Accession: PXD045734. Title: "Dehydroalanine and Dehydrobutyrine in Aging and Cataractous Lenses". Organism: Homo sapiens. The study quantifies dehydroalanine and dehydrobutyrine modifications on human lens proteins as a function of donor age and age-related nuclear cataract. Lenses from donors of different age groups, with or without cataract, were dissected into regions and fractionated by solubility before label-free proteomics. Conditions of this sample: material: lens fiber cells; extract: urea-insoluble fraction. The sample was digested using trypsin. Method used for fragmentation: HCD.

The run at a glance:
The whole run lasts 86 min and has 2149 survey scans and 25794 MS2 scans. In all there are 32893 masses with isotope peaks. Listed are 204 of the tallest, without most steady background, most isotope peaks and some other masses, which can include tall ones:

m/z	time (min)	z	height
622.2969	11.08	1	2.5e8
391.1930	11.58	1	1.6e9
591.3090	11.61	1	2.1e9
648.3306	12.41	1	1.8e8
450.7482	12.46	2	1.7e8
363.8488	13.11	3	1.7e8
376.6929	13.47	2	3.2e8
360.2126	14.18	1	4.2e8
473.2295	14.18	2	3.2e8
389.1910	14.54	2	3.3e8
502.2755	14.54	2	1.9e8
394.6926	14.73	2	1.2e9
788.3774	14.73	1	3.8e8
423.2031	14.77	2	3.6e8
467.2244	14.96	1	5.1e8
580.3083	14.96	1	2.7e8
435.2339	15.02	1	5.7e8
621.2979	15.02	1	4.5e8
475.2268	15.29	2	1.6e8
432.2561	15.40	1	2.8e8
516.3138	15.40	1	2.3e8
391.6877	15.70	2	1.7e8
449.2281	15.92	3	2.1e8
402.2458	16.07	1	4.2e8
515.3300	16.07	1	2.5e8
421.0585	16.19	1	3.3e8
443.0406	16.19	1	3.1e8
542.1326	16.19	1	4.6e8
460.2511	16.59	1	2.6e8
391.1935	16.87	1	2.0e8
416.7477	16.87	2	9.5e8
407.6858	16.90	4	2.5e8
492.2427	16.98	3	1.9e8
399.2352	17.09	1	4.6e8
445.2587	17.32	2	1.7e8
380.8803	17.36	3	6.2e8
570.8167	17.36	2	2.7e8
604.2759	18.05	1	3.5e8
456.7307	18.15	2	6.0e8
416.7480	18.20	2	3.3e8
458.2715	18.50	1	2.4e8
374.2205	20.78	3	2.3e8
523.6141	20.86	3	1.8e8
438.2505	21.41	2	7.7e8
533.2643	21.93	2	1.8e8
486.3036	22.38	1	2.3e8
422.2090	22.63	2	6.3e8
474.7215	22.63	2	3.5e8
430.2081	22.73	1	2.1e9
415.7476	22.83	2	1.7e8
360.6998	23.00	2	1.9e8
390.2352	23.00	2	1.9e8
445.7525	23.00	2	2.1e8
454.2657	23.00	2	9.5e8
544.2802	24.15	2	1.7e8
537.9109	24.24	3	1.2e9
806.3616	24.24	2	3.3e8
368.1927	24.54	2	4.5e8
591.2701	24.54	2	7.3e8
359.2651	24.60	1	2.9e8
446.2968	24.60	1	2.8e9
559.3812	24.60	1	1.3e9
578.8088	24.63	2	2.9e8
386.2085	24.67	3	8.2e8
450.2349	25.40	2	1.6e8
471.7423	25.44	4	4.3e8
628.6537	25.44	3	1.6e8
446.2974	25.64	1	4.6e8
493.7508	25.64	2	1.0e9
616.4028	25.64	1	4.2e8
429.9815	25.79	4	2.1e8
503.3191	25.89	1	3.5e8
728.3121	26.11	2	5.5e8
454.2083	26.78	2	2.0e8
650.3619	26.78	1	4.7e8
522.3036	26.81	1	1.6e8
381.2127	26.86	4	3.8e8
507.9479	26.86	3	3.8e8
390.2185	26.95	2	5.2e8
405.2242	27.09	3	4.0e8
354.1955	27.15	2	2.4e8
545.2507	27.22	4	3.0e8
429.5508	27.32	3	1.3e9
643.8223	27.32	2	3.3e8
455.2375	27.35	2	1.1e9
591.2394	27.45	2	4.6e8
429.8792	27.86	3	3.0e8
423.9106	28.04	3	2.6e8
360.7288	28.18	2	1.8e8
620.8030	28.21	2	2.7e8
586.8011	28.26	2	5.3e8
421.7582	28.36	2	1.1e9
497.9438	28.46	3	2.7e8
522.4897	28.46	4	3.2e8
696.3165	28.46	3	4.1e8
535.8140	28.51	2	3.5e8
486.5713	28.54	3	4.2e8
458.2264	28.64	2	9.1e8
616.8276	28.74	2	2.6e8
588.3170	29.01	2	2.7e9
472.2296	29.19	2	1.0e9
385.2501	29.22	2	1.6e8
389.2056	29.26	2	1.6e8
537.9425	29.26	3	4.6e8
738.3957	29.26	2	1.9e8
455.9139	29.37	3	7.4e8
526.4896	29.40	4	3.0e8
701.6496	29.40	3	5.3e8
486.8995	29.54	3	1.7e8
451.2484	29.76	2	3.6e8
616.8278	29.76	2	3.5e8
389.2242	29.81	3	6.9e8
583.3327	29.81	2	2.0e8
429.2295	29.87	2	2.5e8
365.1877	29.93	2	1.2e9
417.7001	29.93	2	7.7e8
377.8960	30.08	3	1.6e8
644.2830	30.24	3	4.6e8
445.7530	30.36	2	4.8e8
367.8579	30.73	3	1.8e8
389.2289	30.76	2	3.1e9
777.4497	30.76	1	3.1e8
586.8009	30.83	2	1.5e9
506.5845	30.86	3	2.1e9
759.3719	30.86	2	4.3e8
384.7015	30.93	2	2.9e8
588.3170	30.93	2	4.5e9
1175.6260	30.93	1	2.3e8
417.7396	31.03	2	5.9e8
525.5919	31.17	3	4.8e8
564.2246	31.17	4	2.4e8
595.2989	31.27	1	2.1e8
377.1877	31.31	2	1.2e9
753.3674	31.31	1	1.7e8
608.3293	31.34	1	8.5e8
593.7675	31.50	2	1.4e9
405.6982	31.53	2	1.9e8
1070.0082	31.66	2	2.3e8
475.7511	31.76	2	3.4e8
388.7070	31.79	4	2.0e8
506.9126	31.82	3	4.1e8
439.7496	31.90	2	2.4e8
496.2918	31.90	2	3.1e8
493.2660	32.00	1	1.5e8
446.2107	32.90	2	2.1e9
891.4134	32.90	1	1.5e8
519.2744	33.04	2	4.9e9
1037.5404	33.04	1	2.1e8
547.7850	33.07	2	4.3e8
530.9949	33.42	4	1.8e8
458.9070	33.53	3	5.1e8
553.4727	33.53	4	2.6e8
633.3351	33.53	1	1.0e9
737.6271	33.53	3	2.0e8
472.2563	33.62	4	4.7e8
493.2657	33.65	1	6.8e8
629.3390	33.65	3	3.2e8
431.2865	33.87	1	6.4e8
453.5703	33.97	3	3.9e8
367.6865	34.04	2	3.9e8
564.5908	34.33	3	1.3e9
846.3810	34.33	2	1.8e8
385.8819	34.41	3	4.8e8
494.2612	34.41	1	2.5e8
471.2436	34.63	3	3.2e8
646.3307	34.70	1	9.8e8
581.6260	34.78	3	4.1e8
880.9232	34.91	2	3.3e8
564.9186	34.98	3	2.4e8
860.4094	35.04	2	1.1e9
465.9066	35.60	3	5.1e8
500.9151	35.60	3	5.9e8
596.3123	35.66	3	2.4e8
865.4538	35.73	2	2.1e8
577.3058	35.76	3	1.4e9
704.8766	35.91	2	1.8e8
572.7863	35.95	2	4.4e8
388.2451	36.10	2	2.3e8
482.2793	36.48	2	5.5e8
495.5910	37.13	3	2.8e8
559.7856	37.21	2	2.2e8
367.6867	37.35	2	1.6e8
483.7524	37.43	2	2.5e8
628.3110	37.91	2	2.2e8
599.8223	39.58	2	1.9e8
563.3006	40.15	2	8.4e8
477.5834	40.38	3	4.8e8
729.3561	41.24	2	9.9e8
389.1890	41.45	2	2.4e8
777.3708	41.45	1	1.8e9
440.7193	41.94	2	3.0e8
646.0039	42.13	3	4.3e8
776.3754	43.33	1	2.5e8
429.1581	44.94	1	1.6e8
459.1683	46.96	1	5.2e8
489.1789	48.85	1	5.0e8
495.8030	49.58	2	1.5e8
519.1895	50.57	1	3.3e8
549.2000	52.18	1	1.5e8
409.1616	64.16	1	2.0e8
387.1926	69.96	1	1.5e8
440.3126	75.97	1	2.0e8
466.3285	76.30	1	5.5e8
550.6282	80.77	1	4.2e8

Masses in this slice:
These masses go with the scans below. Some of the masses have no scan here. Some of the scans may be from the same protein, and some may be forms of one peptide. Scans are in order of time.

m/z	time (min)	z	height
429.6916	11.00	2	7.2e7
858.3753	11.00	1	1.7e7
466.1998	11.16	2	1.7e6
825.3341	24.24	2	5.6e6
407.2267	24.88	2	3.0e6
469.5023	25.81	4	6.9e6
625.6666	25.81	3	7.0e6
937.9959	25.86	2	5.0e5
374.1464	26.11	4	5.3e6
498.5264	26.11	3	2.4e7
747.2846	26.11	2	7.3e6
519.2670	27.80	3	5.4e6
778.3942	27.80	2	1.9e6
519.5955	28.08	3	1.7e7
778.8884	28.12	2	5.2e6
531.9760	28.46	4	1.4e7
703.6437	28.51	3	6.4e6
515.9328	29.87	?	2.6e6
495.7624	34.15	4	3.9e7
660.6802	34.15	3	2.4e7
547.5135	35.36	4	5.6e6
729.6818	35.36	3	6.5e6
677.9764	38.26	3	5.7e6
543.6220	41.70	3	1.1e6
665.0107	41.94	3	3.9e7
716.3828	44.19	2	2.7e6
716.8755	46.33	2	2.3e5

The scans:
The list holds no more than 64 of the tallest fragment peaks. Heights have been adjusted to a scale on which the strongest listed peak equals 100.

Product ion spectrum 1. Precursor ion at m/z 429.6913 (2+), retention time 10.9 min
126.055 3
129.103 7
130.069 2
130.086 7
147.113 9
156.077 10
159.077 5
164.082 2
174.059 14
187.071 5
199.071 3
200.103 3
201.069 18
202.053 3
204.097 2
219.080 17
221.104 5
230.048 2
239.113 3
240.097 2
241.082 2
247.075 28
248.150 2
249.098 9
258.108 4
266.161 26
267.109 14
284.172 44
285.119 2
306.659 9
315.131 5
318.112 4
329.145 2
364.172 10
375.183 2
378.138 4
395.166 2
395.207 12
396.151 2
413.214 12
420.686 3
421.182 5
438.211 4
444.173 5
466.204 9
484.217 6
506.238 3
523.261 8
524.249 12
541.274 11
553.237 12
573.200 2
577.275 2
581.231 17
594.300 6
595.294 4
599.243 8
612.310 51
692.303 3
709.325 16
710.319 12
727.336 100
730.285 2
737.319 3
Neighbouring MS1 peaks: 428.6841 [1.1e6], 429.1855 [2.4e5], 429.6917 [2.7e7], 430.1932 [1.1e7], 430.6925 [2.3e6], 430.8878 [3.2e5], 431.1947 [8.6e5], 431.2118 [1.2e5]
Ranked matches:
* MDAQEHK: 0.99
Assigned peaks: y1-18 129.10 | y1-17 130.09 | y1 147.11 | internal DA-28 159.08 | internal DA 187.07 | internal AQ 200.10 | a2 219.08 | internal EH-28 239.11 | internal QE-18 240.10 | b2 247.08 | internal EH-18 249.10 | internal QE 258.11 | y2-18 266.16 | internal EH 267.11 | y2 284.17 | y5^2 306.66 | internal DAQ 315.13 | b3 318.11 | internal AQE 329.15 | y6^2 364.17 | internal QEH 395.17 | y3-18 395.21 | y3 413.21 | parent-18^2 420.69 | parent-17^2 421.18 | internal DAQE 444.17 | internal AQEH 466.20 | y4-18 523.26 | y4-17 524.25 | y4 541.27 | y5-18 594.30 | y5 612.31 | y6-18 709.33 | y6 727.34

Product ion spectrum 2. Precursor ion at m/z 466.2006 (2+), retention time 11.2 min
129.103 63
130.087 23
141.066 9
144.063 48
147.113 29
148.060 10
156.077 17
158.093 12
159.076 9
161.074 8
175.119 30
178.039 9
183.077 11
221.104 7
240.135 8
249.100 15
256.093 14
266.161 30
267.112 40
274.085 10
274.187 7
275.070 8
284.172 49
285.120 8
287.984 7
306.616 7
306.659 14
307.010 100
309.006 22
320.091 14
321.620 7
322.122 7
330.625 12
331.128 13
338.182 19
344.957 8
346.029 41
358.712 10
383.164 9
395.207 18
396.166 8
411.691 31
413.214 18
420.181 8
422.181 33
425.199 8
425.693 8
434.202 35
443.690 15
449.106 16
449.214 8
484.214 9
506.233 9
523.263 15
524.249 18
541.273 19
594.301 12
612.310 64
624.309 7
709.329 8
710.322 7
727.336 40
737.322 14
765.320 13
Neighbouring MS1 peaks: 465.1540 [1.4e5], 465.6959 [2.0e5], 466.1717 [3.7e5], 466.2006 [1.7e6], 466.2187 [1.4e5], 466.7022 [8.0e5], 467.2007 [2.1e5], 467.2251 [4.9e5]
Against scan 1, this peptide measures about 73.02 Da heavier. The peaks in common include that scan's y1, y2, y3, y4, y5, y5^2 and y6. Shifted by that mass: scan 1's b2 to 320.09.
Ranked matches:
* (+57.02)-M(+15.99)DAQEHK: 0.90
Assigned peaks: y1-18 129.10 | y1-17 130.09 | y1 147.11 | b2-64 256.09 | y2-18 266.16 | y2 284.17 | y5^2 306.66 | b2 320.09 | y3-18 395.21 | y3 413.21 | parent-64^2 434.20 | y4-18 523.26 | y4-17 524.25 | y4 541.27 | y5-18 594.30 | y5 612.31 | y6-18 709.33 | y6 727.34

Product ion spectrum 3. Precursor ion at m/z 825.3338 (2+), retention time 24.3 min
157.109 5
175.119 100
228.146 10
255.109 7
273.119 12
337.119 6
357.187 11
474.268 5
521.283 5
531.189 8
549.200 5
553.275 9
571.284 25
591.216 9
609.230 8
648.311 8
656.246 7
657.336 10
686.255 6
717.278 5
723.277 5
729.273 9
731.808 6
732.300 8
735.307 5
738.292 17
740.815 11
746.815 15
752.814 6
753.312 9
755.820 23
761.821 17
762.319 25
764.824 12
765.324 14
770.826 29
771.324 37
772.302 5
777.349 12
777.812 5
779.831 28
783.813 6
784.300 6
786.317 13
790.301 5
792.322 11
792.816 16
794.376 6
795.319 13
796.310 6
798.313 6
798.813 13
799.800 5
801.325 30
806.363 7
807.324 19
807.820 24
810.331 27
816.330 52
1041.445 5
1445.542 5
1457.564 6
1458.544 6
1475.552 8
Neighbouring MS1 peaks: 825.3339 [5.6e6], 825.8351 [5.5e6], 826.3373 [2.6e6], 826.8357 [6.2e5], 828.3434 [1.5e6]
Ranked matches:
* RAEFSGEC(+57.02)SNLADR with a calcium ion in place of two protons (+37.947 Da) (unlocalised): 0.40
Assigned peaks: y1-18 157.11 | y1 175.12 | b2 228.15 | y2-17 273.12 | b3 357.19 | y4 474.27 | y5-17 571.28 | b6 648.31 | y6-18 657.34 | b13-18^2 729.27 | parent-18^2 816.33 | b13 1475.55

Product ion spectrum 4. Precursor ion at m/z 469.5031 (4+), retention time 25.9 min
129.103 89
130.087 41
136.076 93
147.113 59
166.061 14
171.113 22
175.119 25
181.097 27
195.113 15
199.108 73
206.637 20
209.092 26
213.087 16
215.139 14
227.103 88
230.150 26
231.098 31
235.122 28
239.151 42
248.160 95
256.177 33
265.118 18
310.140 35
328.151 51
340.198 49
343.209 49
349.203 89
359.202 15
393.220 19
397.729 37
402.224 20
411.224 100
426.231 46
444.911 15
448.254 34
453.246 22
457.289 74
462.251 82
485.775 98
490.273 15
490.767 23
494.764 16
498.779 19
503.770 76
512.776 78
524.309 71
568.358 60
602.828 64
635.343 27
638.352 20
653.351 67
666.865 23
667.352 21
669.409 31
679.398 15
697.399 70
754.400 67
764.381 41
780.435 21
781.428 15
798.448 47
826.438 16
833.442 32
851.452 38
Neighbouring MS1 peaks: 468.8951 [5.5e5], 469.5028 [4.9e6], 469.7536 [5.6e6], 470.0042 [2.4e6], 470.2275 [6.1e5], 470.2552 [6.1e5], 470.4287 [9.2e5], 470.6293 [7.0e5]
Ranked matches:
* VRSPKEPETPTELYTK: 0.99
Assigned peaks: y1-18 129.10 | y1-17 130.09 | immonium Y 136.08 | y1 147.11 | internal TP-28 171.11 | internal TP-18 181.10 | internal TP 199.11 | internal EP-18 209.09 | internal ET-18 213.09 | internal EP 227.10 | y2-18 230.15 | internal ET 231.10 | b2-17 239.15 | y2 248.16 | b2 256.18 | internal YT 265.12 | internal PET-18 310.14 | internal PET 328.15 | b6-18^2 340.20 | b3 343.21 | b6^2 349.20 | b7^2 397.73 | y3 411.22 | y7^2 426.23 | b8-18^2 453.25 | b8^2 462.25 | b9-18^2 503.77 | b9^2 512.78 | y4 524.31 | b5 568.36 | y5-18 635.34 | y5 653.35 | a6 669.41 | b6 697.40 | y6 754.40 | y7-18 833.44 | y7 851.45

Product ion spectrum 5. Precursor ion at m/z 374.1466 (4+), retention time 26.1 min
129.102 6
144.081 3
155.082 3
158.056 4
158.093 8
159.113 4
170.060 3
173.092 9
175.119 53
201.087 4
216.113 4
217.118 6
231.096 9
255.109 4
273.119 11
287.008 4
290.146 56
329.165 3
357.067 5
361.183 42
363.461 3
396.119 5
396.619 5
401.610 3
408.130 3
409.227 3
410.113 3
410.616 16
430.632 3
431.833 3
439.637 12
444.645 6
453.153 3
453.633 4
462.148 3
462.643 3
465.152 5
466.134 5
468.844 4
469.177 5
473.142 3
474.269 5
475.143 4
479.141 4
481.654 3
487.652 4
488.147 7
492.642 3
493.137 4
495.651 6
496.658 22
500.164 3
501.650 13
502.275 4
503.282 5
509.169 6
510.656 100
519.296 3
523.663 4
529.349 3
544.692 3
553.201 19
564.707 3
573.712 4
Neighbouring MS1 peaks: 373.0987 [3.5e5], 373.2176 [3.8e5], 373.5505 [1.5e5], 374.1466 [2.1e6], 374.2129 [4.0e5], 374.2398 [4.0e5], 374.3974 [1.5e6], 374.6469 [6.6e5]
Ranked matches:
* AEFSGEC(+57.02)SNLADR + a calcium ion in place of two protons (+37.947 Da) (site open): 0.90
Assigned peaks: y1-17 158.09 | a2 173.09 | y1 175.12 | b2 201.09 | y2-17 273.12 | y2 290.15 | y3 361.18 | y4 474.27 | y10-18^2 564.71 | y10^2 573.71

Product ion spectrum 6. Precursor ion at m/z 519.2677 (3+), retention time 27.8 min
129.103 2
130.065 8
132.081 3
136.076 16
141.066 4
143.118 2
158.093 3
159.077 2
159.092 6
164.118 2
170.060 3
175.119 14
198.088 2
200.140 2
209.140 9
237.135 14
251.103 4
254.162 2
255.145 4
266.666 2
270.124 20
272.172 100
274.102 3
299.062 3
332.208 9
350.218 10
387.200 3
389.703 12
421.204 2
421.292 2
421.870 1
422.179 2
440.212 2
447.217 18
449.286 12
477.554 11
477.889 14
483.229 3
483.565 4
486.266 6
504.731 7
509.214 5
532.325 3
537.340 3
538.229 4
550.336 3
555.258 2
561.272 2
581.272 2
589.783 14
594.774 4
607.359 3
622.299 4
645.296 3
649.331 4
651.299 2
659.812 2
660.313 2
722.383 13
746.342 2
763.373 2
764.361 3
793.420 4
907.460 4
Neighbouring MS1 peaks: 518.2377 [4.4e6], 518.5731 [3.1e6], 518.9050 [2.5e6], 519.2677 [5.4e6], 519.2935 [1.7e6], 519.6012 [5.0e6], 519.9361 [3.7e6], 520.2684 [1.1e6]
Ranked matches:
* HVLVTGDANYVDPR: 0.99
Assigned peaks: immonium Y 136.08 | internal TG-18 141.07 | y1-17 158.09 | internal TG 159.08 | y1 175.12 | a2 209.14 | b2 237.14 | y2-18 254.16 | y2-17 255.15 | b5-18^2 266.67 | y2 272.17 | internal TGD 274.10 | b3-18 332.21 | b3 350.22 | y3 387.20 | a4 421.29 | b4 449.29 | y4 486.27 | b5-18 532.33 | b5 550.34 | b6 607.36 | y5 649.33 | b7 722.38 | y6-17 746.34 | y6 763.37 | b8 793.42 | b9 907.46

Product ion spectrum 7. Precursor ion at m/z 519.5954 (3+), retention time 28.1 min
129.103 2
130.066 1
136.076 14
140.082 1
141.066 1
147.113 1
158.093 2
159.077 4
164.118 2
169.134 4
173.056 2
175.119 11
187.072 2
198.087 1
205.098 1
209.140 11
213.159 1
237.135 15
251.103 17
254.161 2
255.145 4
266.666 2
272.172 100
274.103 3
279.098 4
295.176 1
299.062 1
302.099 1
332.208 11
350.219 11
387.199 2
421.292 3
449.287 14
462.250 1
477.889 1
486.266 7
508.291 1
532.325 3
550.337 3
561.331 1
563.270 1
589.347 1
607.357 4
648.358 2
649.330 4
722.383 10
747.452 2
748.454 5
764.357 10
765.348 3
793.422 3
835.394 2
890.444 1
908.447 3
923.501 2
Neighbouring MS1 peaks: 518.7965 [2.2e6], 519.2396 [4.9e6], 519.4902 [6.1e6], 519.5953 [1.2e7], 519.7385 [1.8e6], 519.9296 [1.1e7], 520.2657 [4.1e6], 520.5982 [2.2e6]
Relative to scan 6, this peptide measures about 0.98 Da heavier. Shared peaks include that scan's b6, b7, b8, y1, y2, y3, y4 and y5. Moved by the same mass: scan 6's b9 to 908.45, y6 to 764.36.
Ranked matches:
* HVLVTGDAN(+0.98)YVDPR: 0.99
Assigned peaks: immonium Y 136.08 | internal TG-18 141.07 | y1-17 158.09 | internal TG 159.08 | internal GD 173.06 | y1 175.12 | internal DA 187.07 | a2 209.14 | internal VL 213.16 | b2 237.14 | internal N(+0.98)Y-28 251.10 | y2-18 254.16 | y2-17 255.15 | b5-18^2 266.67 | y2 272.17 | internal TGD 274.10 | internal N(+0.98)Y 279.10 | b6-18^2 295.18 | internal DAN(+0.98) 302.10 | b3-18 332.21 | b3 350.22 | y3 387.20 | a4 421.29 | b4 449.29 | y4 486.27 | b5-18 532.33 | b5 550.34 | b6-18 589.35 | b6 607.36 | y5 649.33 | b7 722.38 | y6 764.36 | b8 793.42 | y7 835.39 | b9-18 890.44 | b9 908.45

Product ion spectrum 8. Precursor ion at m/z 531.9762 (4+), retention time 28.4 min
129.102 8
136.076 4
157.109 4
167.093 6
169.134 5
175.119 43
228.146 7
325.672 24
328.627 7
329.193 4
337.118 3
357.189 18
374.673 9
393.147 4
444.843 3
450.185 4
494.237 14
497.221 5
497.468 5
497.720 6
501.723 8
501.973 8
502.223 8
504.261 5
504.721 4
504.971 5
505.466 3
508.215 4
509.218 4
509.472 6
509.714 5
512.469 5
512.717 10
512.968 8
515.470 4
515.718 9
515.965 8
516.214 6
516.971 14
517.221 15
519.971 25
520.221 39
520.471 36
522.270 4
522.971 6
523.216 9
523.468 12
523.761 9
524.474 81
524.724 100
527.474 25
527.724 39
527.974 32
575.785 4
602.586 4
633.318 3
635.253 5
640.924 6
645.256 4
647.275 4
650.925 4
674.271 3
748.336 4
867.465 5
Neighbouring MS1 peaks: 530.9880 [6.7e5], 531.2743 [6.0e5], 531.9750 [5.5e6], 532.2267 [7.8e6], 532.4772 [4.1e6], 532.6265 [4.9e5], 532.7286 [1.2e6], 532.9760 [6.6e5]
Ranked matches:
* RAEFSGEC(+57.02)SNLADRGFDR, carrying a calcium ion in place of two protons (+37.947 Da) at an undetermined site: 0.40
Assigned peaks: y1-18 157.11 | y1 175.12 | b2 228.15 | y5^2 325.67 | a3 329.19 | b3 357.19 | y6-17^2 374.67 | y4 494.24 | b4 504.26 | parent-18^4 527.47 | parent-17^4 527.72 | parent-17^4 13C 527.97 | y10^2 575.79 | y5-17 633.32 | b11^2 645.26 | b17^3 650.93 | y6-17 748.34

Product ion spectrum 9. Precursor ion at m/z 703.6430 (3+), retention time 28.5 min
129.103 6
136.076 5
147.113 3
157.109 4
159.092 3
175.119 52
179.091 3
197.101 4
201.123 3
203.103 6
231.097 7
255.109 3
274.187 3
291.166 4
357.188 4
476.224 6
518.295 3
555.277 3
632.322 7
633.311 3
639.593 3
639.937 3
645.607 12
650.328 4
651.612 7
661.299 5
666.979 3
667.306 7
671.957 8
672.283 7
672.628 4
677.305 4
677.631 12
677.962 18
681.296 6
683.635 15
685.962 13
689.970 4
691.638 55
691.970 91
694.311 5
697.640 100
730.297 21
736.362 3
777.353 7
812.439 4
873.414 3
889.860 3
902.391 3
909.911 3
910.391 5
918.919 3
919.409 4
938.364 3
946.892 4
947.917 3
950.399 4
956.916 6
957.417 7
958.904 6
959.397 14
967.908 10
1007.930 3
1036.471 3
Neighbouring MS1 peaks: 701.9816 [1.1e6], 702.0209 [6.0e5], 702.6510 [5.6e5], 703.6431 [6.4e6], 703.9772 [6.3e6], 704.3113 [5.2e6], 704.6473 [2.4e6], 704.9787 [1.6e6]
Ranked matches:
* RAEFSGEC(+57.02)SNLADRGFDR + a sodium ion in place of a proton (+21.982 Da) (site open): 0.40
Assigned peaks: y1-18 157.11 | y1 175.12 | b3 357.19 | y4-18 476.22 | y5-18 632.32 | y5-17 633.31 | y17^3 651.61 | parent-18^3 697.64 | b13^2 730.30 | b7 777.35 | b16^2 910.39 | b17-18^2 958.90 | b17-17^2 959.40 | b17^2 967.91

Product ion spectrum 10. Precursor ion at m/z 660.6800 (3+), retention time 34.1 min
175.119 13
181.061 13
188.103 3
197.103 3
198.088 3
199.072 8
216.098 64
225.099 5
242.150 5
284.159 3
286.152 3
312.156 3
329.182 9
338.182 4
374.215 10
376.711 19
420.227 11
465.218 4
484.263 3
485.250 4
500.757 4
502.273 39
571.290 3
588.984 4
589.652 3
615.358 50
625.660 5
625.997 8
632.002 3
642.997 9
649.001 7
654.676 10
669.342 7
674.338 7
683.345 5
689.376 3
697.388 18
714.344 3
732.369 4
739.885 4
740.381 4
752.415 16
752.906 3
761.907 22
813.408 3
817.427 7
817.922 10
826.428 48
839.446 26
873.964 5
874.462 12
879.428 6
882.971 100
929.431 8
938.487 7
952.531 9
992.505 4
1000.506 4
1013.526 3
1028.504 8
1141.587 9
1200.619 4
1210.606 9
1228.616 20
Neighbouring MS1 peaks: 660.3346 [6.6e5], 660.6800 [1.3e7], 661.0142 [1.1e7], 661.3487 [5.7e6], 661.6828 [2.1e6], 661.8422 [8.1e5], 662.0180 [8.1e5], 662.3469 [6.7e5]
Ranked matches:
* SQLEEGREVLSHLQAQR: 0.99
Assigned peaks: y1 175.12 | a2 188.10 | internal SH-28 197.10 | b2-18 198.09 | b2-17 199.07 | b2 216.10 | internal SH 225.10 | internal QL 242.15 | y2-17 286.15 | b3-17 312.16 | b3 329.18 | internal LSH 338.18 | y3 374.22 | y6^2 376.71 | y7^2 420.23 | b8^2 465.22 | y4-18 484.26 | y4-17 485.25 | y4 502.27 | b10^2 571.29 | y15^3 588.98 | y5 615.36 | parent-18^3 654.68 | b12-18^2 674.34 | b12^2 683.35 | y12^2 697.39 | b13^2 739.89 | b13^2 13C 740.38 | y6 752.42 | y13-18^2 752.91 | y13^2 761.91 | y14-18^2 817.43 | y14-17^2 817.92 | y14^2 826.43 | y7 839.45 | y15-18^2 873.96 | y15-17^2 874.46 | y15^2 882.97 | b8 929.43 | y16-17^2 938.49 | y8 952.53 | a9 1000.51 | b9 1028.50 | b10 1141.59 | a11 1200.62 | b11-18 1210.61 | b11 1228.62

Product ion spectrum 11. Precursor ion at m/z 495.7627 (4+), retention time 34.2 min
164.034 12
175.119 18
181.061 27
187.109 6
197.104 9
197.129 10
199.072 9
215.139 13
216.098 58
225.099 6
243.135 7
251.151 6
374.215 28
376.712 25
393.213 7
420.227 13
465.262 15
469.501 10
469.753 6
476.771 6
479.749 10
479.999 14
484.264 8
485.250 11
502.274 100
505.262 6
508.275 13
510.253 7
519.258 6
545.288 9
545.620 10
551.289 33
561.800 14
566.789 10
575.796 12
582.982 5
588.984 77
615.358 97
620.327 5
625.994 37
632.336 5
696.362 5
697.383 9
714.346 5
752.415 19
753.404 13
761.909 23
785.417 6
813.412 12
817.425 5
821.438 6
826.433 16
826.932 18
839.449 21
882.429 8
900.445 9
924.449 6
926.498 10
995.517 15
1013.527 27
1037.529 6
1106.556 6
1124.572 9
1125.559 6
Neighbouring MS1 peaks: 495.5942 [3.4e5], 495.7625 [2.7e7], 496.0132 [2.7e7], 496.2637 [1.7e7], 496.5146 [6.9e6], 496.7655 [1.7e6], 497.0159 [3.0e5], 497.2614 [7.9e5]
Same neutral mass as scan 10, at another charge and at about the same time. Shared peaks include that scan's y6, y6^2, y7, y7^2, y12^2, y13^2, y14^2 and y15^3.
Ranked matches:
* SQLEEGREVLSHLQAQR: 0.99
Assigned peaks: y1 175.12 | internal SH-28 197.10 | b2-17 199.07 | internal LE-28 215.14 | b2 216.10 | internal SH 225.10 | internal LE 243.14 | internal HL 251.15 | y3 374.22 | y6^2 376.71 | y7^2 420.23 | y12^3 465.26 | y8^2 476.77 | y4-18 484.26 | y4-17 485.25 | y4 502.27 | y13^3 508.28 | y14^3 551.29 | y15^3 588.98 | y5 615.36 | y12^2 697.38 | y6 752.42 | y13^2 761.91 | y14-18^2 817.43 | y7-18 821.44 | y14^2 826.43 | y14^2 13C 826.93 | y7 839.45

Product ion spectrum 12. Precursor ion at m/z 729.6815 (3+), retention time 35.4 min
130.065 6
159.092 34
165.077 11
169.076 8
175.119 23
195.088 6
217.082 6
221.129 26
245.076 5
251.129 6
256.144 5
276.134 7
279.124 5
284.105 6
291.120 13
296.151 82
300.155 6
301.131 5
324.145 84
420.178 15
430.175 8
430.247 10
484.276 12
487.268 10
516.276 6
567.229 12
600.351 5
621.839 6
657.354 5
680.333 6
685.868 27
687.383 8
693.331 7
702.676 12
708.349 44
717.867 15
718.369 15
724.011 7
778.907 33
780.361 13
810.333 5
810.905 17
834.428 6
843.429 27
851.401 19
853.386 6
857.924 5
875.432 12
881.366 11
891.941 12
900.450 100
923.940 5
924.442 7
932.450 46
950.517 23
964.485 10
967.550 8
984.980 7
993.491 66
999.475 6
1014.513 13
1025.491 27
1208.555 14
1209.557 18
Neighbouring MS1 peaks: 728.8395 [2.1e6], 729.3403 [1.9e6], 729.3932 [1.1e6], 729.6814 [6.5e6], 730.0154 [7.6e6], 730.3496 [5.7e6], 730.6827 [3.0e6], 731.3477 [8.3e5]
Ranked matches:
* HWNEWGAFQPQM(+15.99)QSLRR: 0.99
Assigned peaks: immonium W 159.09 | y1 175.12 | internal GAF 276.13 | a2 296.15 | b2 324.15 | b3-18 420.18 | internal WNE 430.18 | y8-64^2 484.28 | y8^2 516.28 | b4 567.23 | y12-64^2 685.87 | parent-64^3 708.35 | y12^2 717.87 | y12^2 13C 718.37 | parent-17^3 724.01 | y13-64^2 778.91 | b6 810.33 | y13^2 810.91 | y14-64^2 843.43 | y14^2 875.43 | b7 881.37 | y15-64^2 900.45 | y15-17^2 923.94 | y15-17^2 13C 924.44 | y15^2 932.45 | y16-64^2 993.49 | y8-17 1014.51 | y16^2 1025.49

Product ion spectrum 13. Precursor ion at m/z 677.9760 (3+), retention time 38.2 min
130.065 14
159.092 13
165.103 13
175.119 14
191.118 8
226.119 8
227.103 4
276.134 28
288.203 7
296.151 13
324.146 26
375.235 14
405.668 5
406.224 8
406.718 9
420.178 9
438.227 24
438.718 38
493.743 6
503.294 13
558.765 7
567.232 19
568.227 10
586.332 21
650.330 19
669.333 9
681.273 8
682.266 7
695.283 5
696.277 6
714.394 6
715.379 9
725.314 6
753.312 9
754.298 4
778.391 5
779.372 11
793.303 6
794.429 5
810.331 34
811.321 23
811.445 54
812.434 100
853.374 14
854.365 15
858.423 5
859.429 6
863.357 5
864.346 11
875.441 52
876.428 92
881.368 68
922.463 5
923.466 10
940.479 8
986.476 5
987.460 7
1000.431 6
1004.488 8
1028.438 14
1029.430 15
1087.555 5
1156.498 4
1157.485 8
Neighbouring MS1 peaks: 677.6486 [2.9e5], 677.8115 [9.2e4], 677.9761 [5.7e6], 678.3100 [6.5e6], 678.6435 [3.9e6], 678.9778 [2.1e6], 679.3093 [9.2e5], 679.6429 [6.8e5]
Relative to scan 12, the neutral mass is about 155.12 Da lighter. The peaks in common include scan 12's b2, b4, b6, b7 and y1. Shifted by that mass, divided by the ion's charge: that scan's y8^2 to 438.72 (y7^2 here).
Ranked matches:
* HWNEWGAFQPQ(+0.98)M(+15.99)QSLR: 0.75
* HWNEWGAFQ(+0.98)PQM(+15.99)QSLR: 0.20
The doubt is over which residue is modified.
Assigned peaks for the leading candidate: immonium W 159.09 | y1 175.12 | internal QP 226.12 | internal PQ(+0.98) 227.10 | internal FQ 276.13 | y2 288.20 | a2 296.15 | b2 324.15 | y3 375.24 | b6^2 405.67 | y7-64^2 406.72 | b3-18 420.18 | y7^2 438.72 | y8-18^2 493.74 | y4 503.29 | b4 567.23 | y5-64 586.33 | y5 650.33 | y6-64 715.38 | a5 725.31 | b5 753.31 | y6 779.37 | b6-17 793.30 | b6 810.33 | a7 853.37 | y7-18 858.42 | b7-18 863.36 | b7-17 864.35 | y7 876.43 | b7 881.37 | y8-64 940.48 | y8-18 986.48 | y8-17 987.46 | y8 1004.49 | b8 1028.44 | y9-64 1087.56 | b9 1156.50

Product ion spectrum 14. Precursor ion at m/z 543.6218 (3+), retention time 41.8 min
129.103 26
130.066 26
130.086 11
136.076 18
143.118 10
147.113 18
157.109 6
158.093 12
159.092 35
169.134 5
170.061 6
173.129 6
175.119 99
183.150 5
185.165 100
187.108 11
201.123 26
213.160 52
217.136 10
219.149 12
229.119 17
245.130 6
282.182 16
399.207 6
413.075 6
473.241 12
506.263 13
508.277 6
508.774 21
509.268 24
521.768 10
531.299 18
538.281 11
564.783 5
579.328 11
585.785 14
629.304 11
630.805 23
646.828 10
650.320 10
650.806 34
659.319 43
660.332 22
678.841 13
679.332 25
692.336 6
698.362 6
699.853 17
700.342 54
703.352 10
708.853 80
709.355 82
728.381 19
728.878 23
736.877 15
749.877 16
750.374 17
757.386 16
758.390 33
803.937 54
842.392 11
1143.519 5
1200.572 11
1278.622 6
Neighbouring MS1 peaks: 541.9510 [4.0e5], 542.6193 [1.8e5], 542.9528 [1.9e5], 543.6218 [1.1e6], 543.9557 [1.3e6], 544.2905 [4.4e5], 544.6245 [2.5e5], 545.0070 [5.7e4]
Ranked matches:
* LVVFELENFQGRR + a sodium ion in place of a proton (+21.982 Da) (site open): 0.40
Assigned peaks: y1-18 157.11 | y1-17 158.09 | y1 175.12 | a2 185.17 | b2 213.16 | y9^2 585.79 | y10-18^2 650.32 | y10-17^2 650.81 | y10^2 659.32 | y11-18^2 699.85 | y11-17^2 700.34 | y11^2 708.85 | y11^2 13C 709.36 | y12-17^2 749.88 | y12-17^2 13C 750.37 | y12^2 758.39

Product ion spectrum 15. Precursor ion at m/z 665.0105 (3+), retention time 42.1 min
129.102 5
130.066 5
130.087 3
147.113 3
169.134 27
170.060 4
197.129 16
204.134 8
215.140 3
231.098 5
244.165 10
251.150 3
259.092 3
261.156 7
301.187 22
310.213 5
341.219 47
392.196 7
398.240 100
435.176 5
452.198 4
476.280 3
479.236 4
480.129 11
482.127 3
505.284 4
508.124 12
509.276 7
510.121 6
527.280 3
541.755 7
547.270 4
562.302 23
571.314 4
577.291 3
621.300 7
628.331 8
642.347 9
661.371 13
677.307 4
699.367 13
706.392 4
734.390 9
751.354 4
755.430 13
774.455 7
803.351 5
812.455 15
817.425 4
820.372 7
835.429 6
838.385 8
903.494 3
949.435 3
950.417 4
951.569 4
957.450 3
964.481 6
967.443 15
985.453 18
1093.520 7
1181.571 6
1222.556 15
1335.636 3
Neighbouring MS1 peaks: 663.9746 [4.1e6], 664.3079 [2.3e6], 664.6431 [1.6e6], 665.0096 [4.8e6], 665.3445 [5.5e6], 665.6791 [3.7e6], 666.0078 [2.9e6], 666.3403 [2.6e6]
Ranked matches:
* QWHLEGSFPVLATE(+57.02)PPK: 0.70
Assigned peaks: y1-18 129.10 | y1-17 130.09 | y1 147.11 | y2 244.17 | internal PVL 310.21 | y3 341.22 | b3-17 435.18 | y4-18 509.28 | y4 527.28 | b9^2 541.76 | y5 628.33 | b5-17 677.31 | y6 699.37 | b6 751.35 | y7 812.46 | b7-18 820.37 | b7 838.39 | b8-18 967.44 | b8 985.45 | b10 1181.57

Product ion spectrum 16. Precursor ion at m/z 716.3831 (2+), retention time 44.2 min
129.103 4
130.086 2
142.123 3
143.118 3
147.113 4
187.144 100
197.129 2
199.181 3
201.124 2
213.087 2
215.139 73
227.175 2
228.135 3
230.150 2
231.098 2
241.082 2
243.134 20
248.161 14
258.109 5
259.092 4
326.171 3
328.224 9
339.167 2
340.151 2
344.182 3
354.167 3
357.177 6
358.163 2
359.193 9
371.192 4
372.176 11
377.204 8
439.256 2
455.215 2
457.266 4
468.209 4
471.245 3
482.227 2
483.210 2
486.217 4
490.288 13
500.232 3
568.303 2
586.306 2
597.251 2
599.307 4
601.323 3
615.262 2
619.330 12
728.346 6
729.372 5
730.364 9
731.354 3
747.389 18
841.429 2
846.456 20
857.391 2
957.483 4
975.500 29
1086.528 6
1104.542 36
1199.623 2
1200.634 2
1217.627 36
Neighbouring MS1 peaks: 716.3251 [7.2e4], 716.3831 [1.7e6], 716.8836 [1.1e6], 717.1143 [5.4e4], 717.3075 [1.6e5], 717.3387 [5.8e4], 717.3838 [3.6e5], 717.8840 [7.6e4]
Ranked matches:
* TLLEEVQELETK: 0.99
Assigned peaks: y1-18 129.10 | y1-17 130.09 | y1 147.11 | a2 187.14 | b2-18 197.13 | internal LL-28 199.18 | internal ET-18 213.09 | b2 215.14 | internal LL 227.18 | internal VQ 228.14 | y2-18 230.15 | internal ET 231.10 | internal EE-18 241.08 | internal LE 243.13 | y2 248.16 | internal QE 258.11 | internal EE 259.09 | internal LET-18 326.17 | b3 328.22 | internal EVQ-18 339.17 | internal EEV-18 340.15 | internal LET 344.18 | internal LEE-18 354.17 | internal EVQ 357.18 | internal EEV 358.16 | y3-18 359.19 | internal QEL 371.19 | internal LEE 372.18 | y3 377.20 | b4-18 439.26 | b4 457.27 | internal LEEV 471.25 | internal EEVQ 486.22 | y4 490.29 | internal QELE 500.23 | b5-18 568.30 | b5 586.31 | y5-18 601.32 | y5 619.33 | y6-18 729.37 | y6-17 730.36 | y6 747.39 | y7 846.46 | y8-18 957.48 | y8 975.50 | y9-18 1086.53 | y9 1104.54 | y10-18 1199.62 | y10-18 13C 1200.63 | y10 1217.63

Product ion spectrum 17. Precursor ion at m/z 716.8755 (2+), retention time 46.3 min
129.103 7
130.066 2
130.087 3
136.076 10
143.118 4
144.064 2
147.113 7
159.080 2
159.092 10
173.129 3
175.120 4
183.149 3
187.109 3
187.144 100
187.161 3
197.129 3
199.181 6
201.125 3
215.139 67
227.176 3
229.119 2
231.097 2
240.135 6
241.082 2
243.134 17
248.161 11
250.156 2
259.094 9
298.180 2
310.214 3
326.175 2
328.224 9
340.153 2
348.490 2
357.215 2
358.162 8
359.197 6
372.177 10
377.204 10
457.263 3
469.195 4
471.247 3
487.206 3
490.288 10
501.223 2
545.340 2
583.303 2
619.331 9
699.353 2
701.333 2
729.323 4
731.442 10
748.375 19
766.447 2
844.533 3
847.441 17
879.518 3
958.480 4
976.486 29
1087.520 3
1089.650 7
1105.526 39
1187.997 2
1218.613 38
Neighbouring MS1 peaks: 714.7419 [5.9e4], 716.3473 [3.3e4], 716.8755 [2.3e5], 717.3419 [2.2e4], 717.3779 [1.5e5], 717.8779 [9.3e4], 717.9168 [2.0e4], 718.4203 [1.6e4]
Against scan 16, the neutral mass is about 0.98 Da heavier. Recurring here: scan 16's b2, b3, b4, y1, y2, y3, y4 and y5. Shifted by that mass: that scan's y6 to 748.38, y7 to 847.44, y8 to 976.49, y9 to 1105.53, y10 to 1218.61.
Ranked matches:
* TLLEEVQ(+0.98)ELETK: 0.99
Assigned peaks: y1-18 129.10 | y1-17 130.09 | y1 147.11 | a2 187.14 | b2-18 197.13 | internal LL-28 199.18 | internal EV-28 201.13 | b2 215.14 | internal LL 227.18 | internal EV 229.12 | internal ET 231.10 | internal EE-18 241.08 | internal LE 243.13 | y2 248.16 | internal EE 259.09 | b3-18 310.21 | b3 328.22 | internal EEV-18 340.15 | internal EEV 358.16 | y3-18 359.20 | internal LEE 372.18 | y3 377.20 | b4 457.26 | internal LEEV 471.25 | internal EEVQ(+0.98) 487.21 | y4 490.29 | internal Q(+0.98)ELE 501.22 | y5 619.33 | y6 748.38 | y7 847.44 | y8-18 958.48 | y8 976.49 | y9-18 1087.52 | y9 1105.53 | y10 1218.61

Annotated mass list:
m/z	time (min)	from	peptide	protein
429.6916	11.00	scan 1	MDAQEHK	CRYBB1
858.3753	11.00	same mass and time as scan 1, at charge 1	MDAQEHK	CRYBB1
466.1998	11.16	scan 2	(+57.02)-M(+15.99)DAQEHK	CRYBB1
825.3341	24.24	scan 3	RAEFSGEC(+57.02)SNLADR + a calcium ion in place of two protons (+37.947 Da) (site open) (only a guess)	CRYBB1, if the peptide is right
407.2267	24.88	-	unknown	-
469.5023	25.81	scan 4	VRSPKEPETPTELYTK	BFSP1
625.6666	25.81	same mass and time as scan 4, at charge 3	VRSPKEPETPTELYTK	BFSP1
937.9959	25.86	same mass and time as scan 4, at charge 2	VRSPKEPETPTELYTK	BFSP1
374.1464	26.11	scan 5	AEFSGEC(+57.02)SNLADR, carrying a calcium ion in place of two protons (+37.947 Da) at an undetermined site	CRYBB1
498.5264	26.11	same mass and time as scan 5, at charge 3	AEFSGEC(+57.02)SNLADR and a calcium ion in place of two protons (+37.947 Da), position not fixed by the fragments	CRYBB1
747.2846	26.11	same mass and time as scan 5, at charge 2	AEFSGEC(+57.02)SNLADR with a calcium ion in place of two protons (+37.947 Da); the site is not settled	CRYBB1
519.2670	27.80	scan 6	HVLVTGDANYVDPR	BFSP1
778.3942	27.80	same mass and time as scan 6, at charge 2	HVLVTGDANYVDPR	BFSP1
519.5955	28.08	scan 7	HVLVTGDAN(+0.98)YVDPR	BFSP1
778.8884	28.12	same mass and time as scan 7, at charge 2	HVLVTGDAN(+0.98)YVDPR	BFSP1
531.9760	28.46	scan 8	RAEFSGEC(+57.02)SNLADRGFDR, carrying a calcium ion in place of two protons (+37.947 Da) at an undetermined site (only a guess)	CRYBB1, if the peptide is right
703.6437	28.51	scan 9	RAEFSGEC(+57.02)SNLADRGFDR + a sodium ion in place of a proton (+21.982 Da) (site open) (only a guess)	CRYBB1, if the peptide is right
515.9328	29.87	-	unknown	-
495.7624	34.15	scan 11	SQLEEGREVLSHLQAQR	BFSP1
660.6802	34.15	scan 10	SQLEEGREVLSHLQAQR	BFSP1
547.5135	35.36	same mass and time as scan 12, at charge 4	HWNEWGAFQPQM(+15.99)QSLRR	CRYBB1
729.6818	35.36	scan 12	HWNEWGAFQPQM(+15.99)QSLRR	CRYBB1
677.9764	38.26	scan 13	HWNEWGAFQPQ(+0.98)M(+15.99)QSLR (site uncertain)	CRYBB1
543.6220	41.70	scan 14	LVVFELENFQGRR, carrying a sodium ion in place of a proton (+21.982 Da) at an undetermined site (only a guess)	CRYBB1, if the peptide is right
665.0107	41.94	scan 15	QWHLEGSFPVLATE(+57.02)PPK (uncertain)	CRYBB1, if the peptide is right
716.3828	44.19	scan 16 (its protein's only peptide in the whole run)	TLLEEVQELETK	ATP8A2 (rests on one peptide)
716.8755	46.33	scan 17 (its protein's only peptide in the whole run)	TLLEEVQ(+0.98)ELETK	ATP8A2 (rests on one peptide)

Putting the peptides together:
- Scans 1, 2, 5, 12 and 13: 4 peptides of Beta-crystallin B1 (CRYBB1, P53674). These scans cover residues 74-86, 144-150 and 215-231 of its 252 residues. Scans 3, 8, 9, 14 and 15 may belong here too.
- Scans 4, 6, 7, 10 and 11: 3 peptides of Filensin (BFSP1, Q12934). These scans cover residues 223-239, 452-467 and 470-483 of its 665 residues.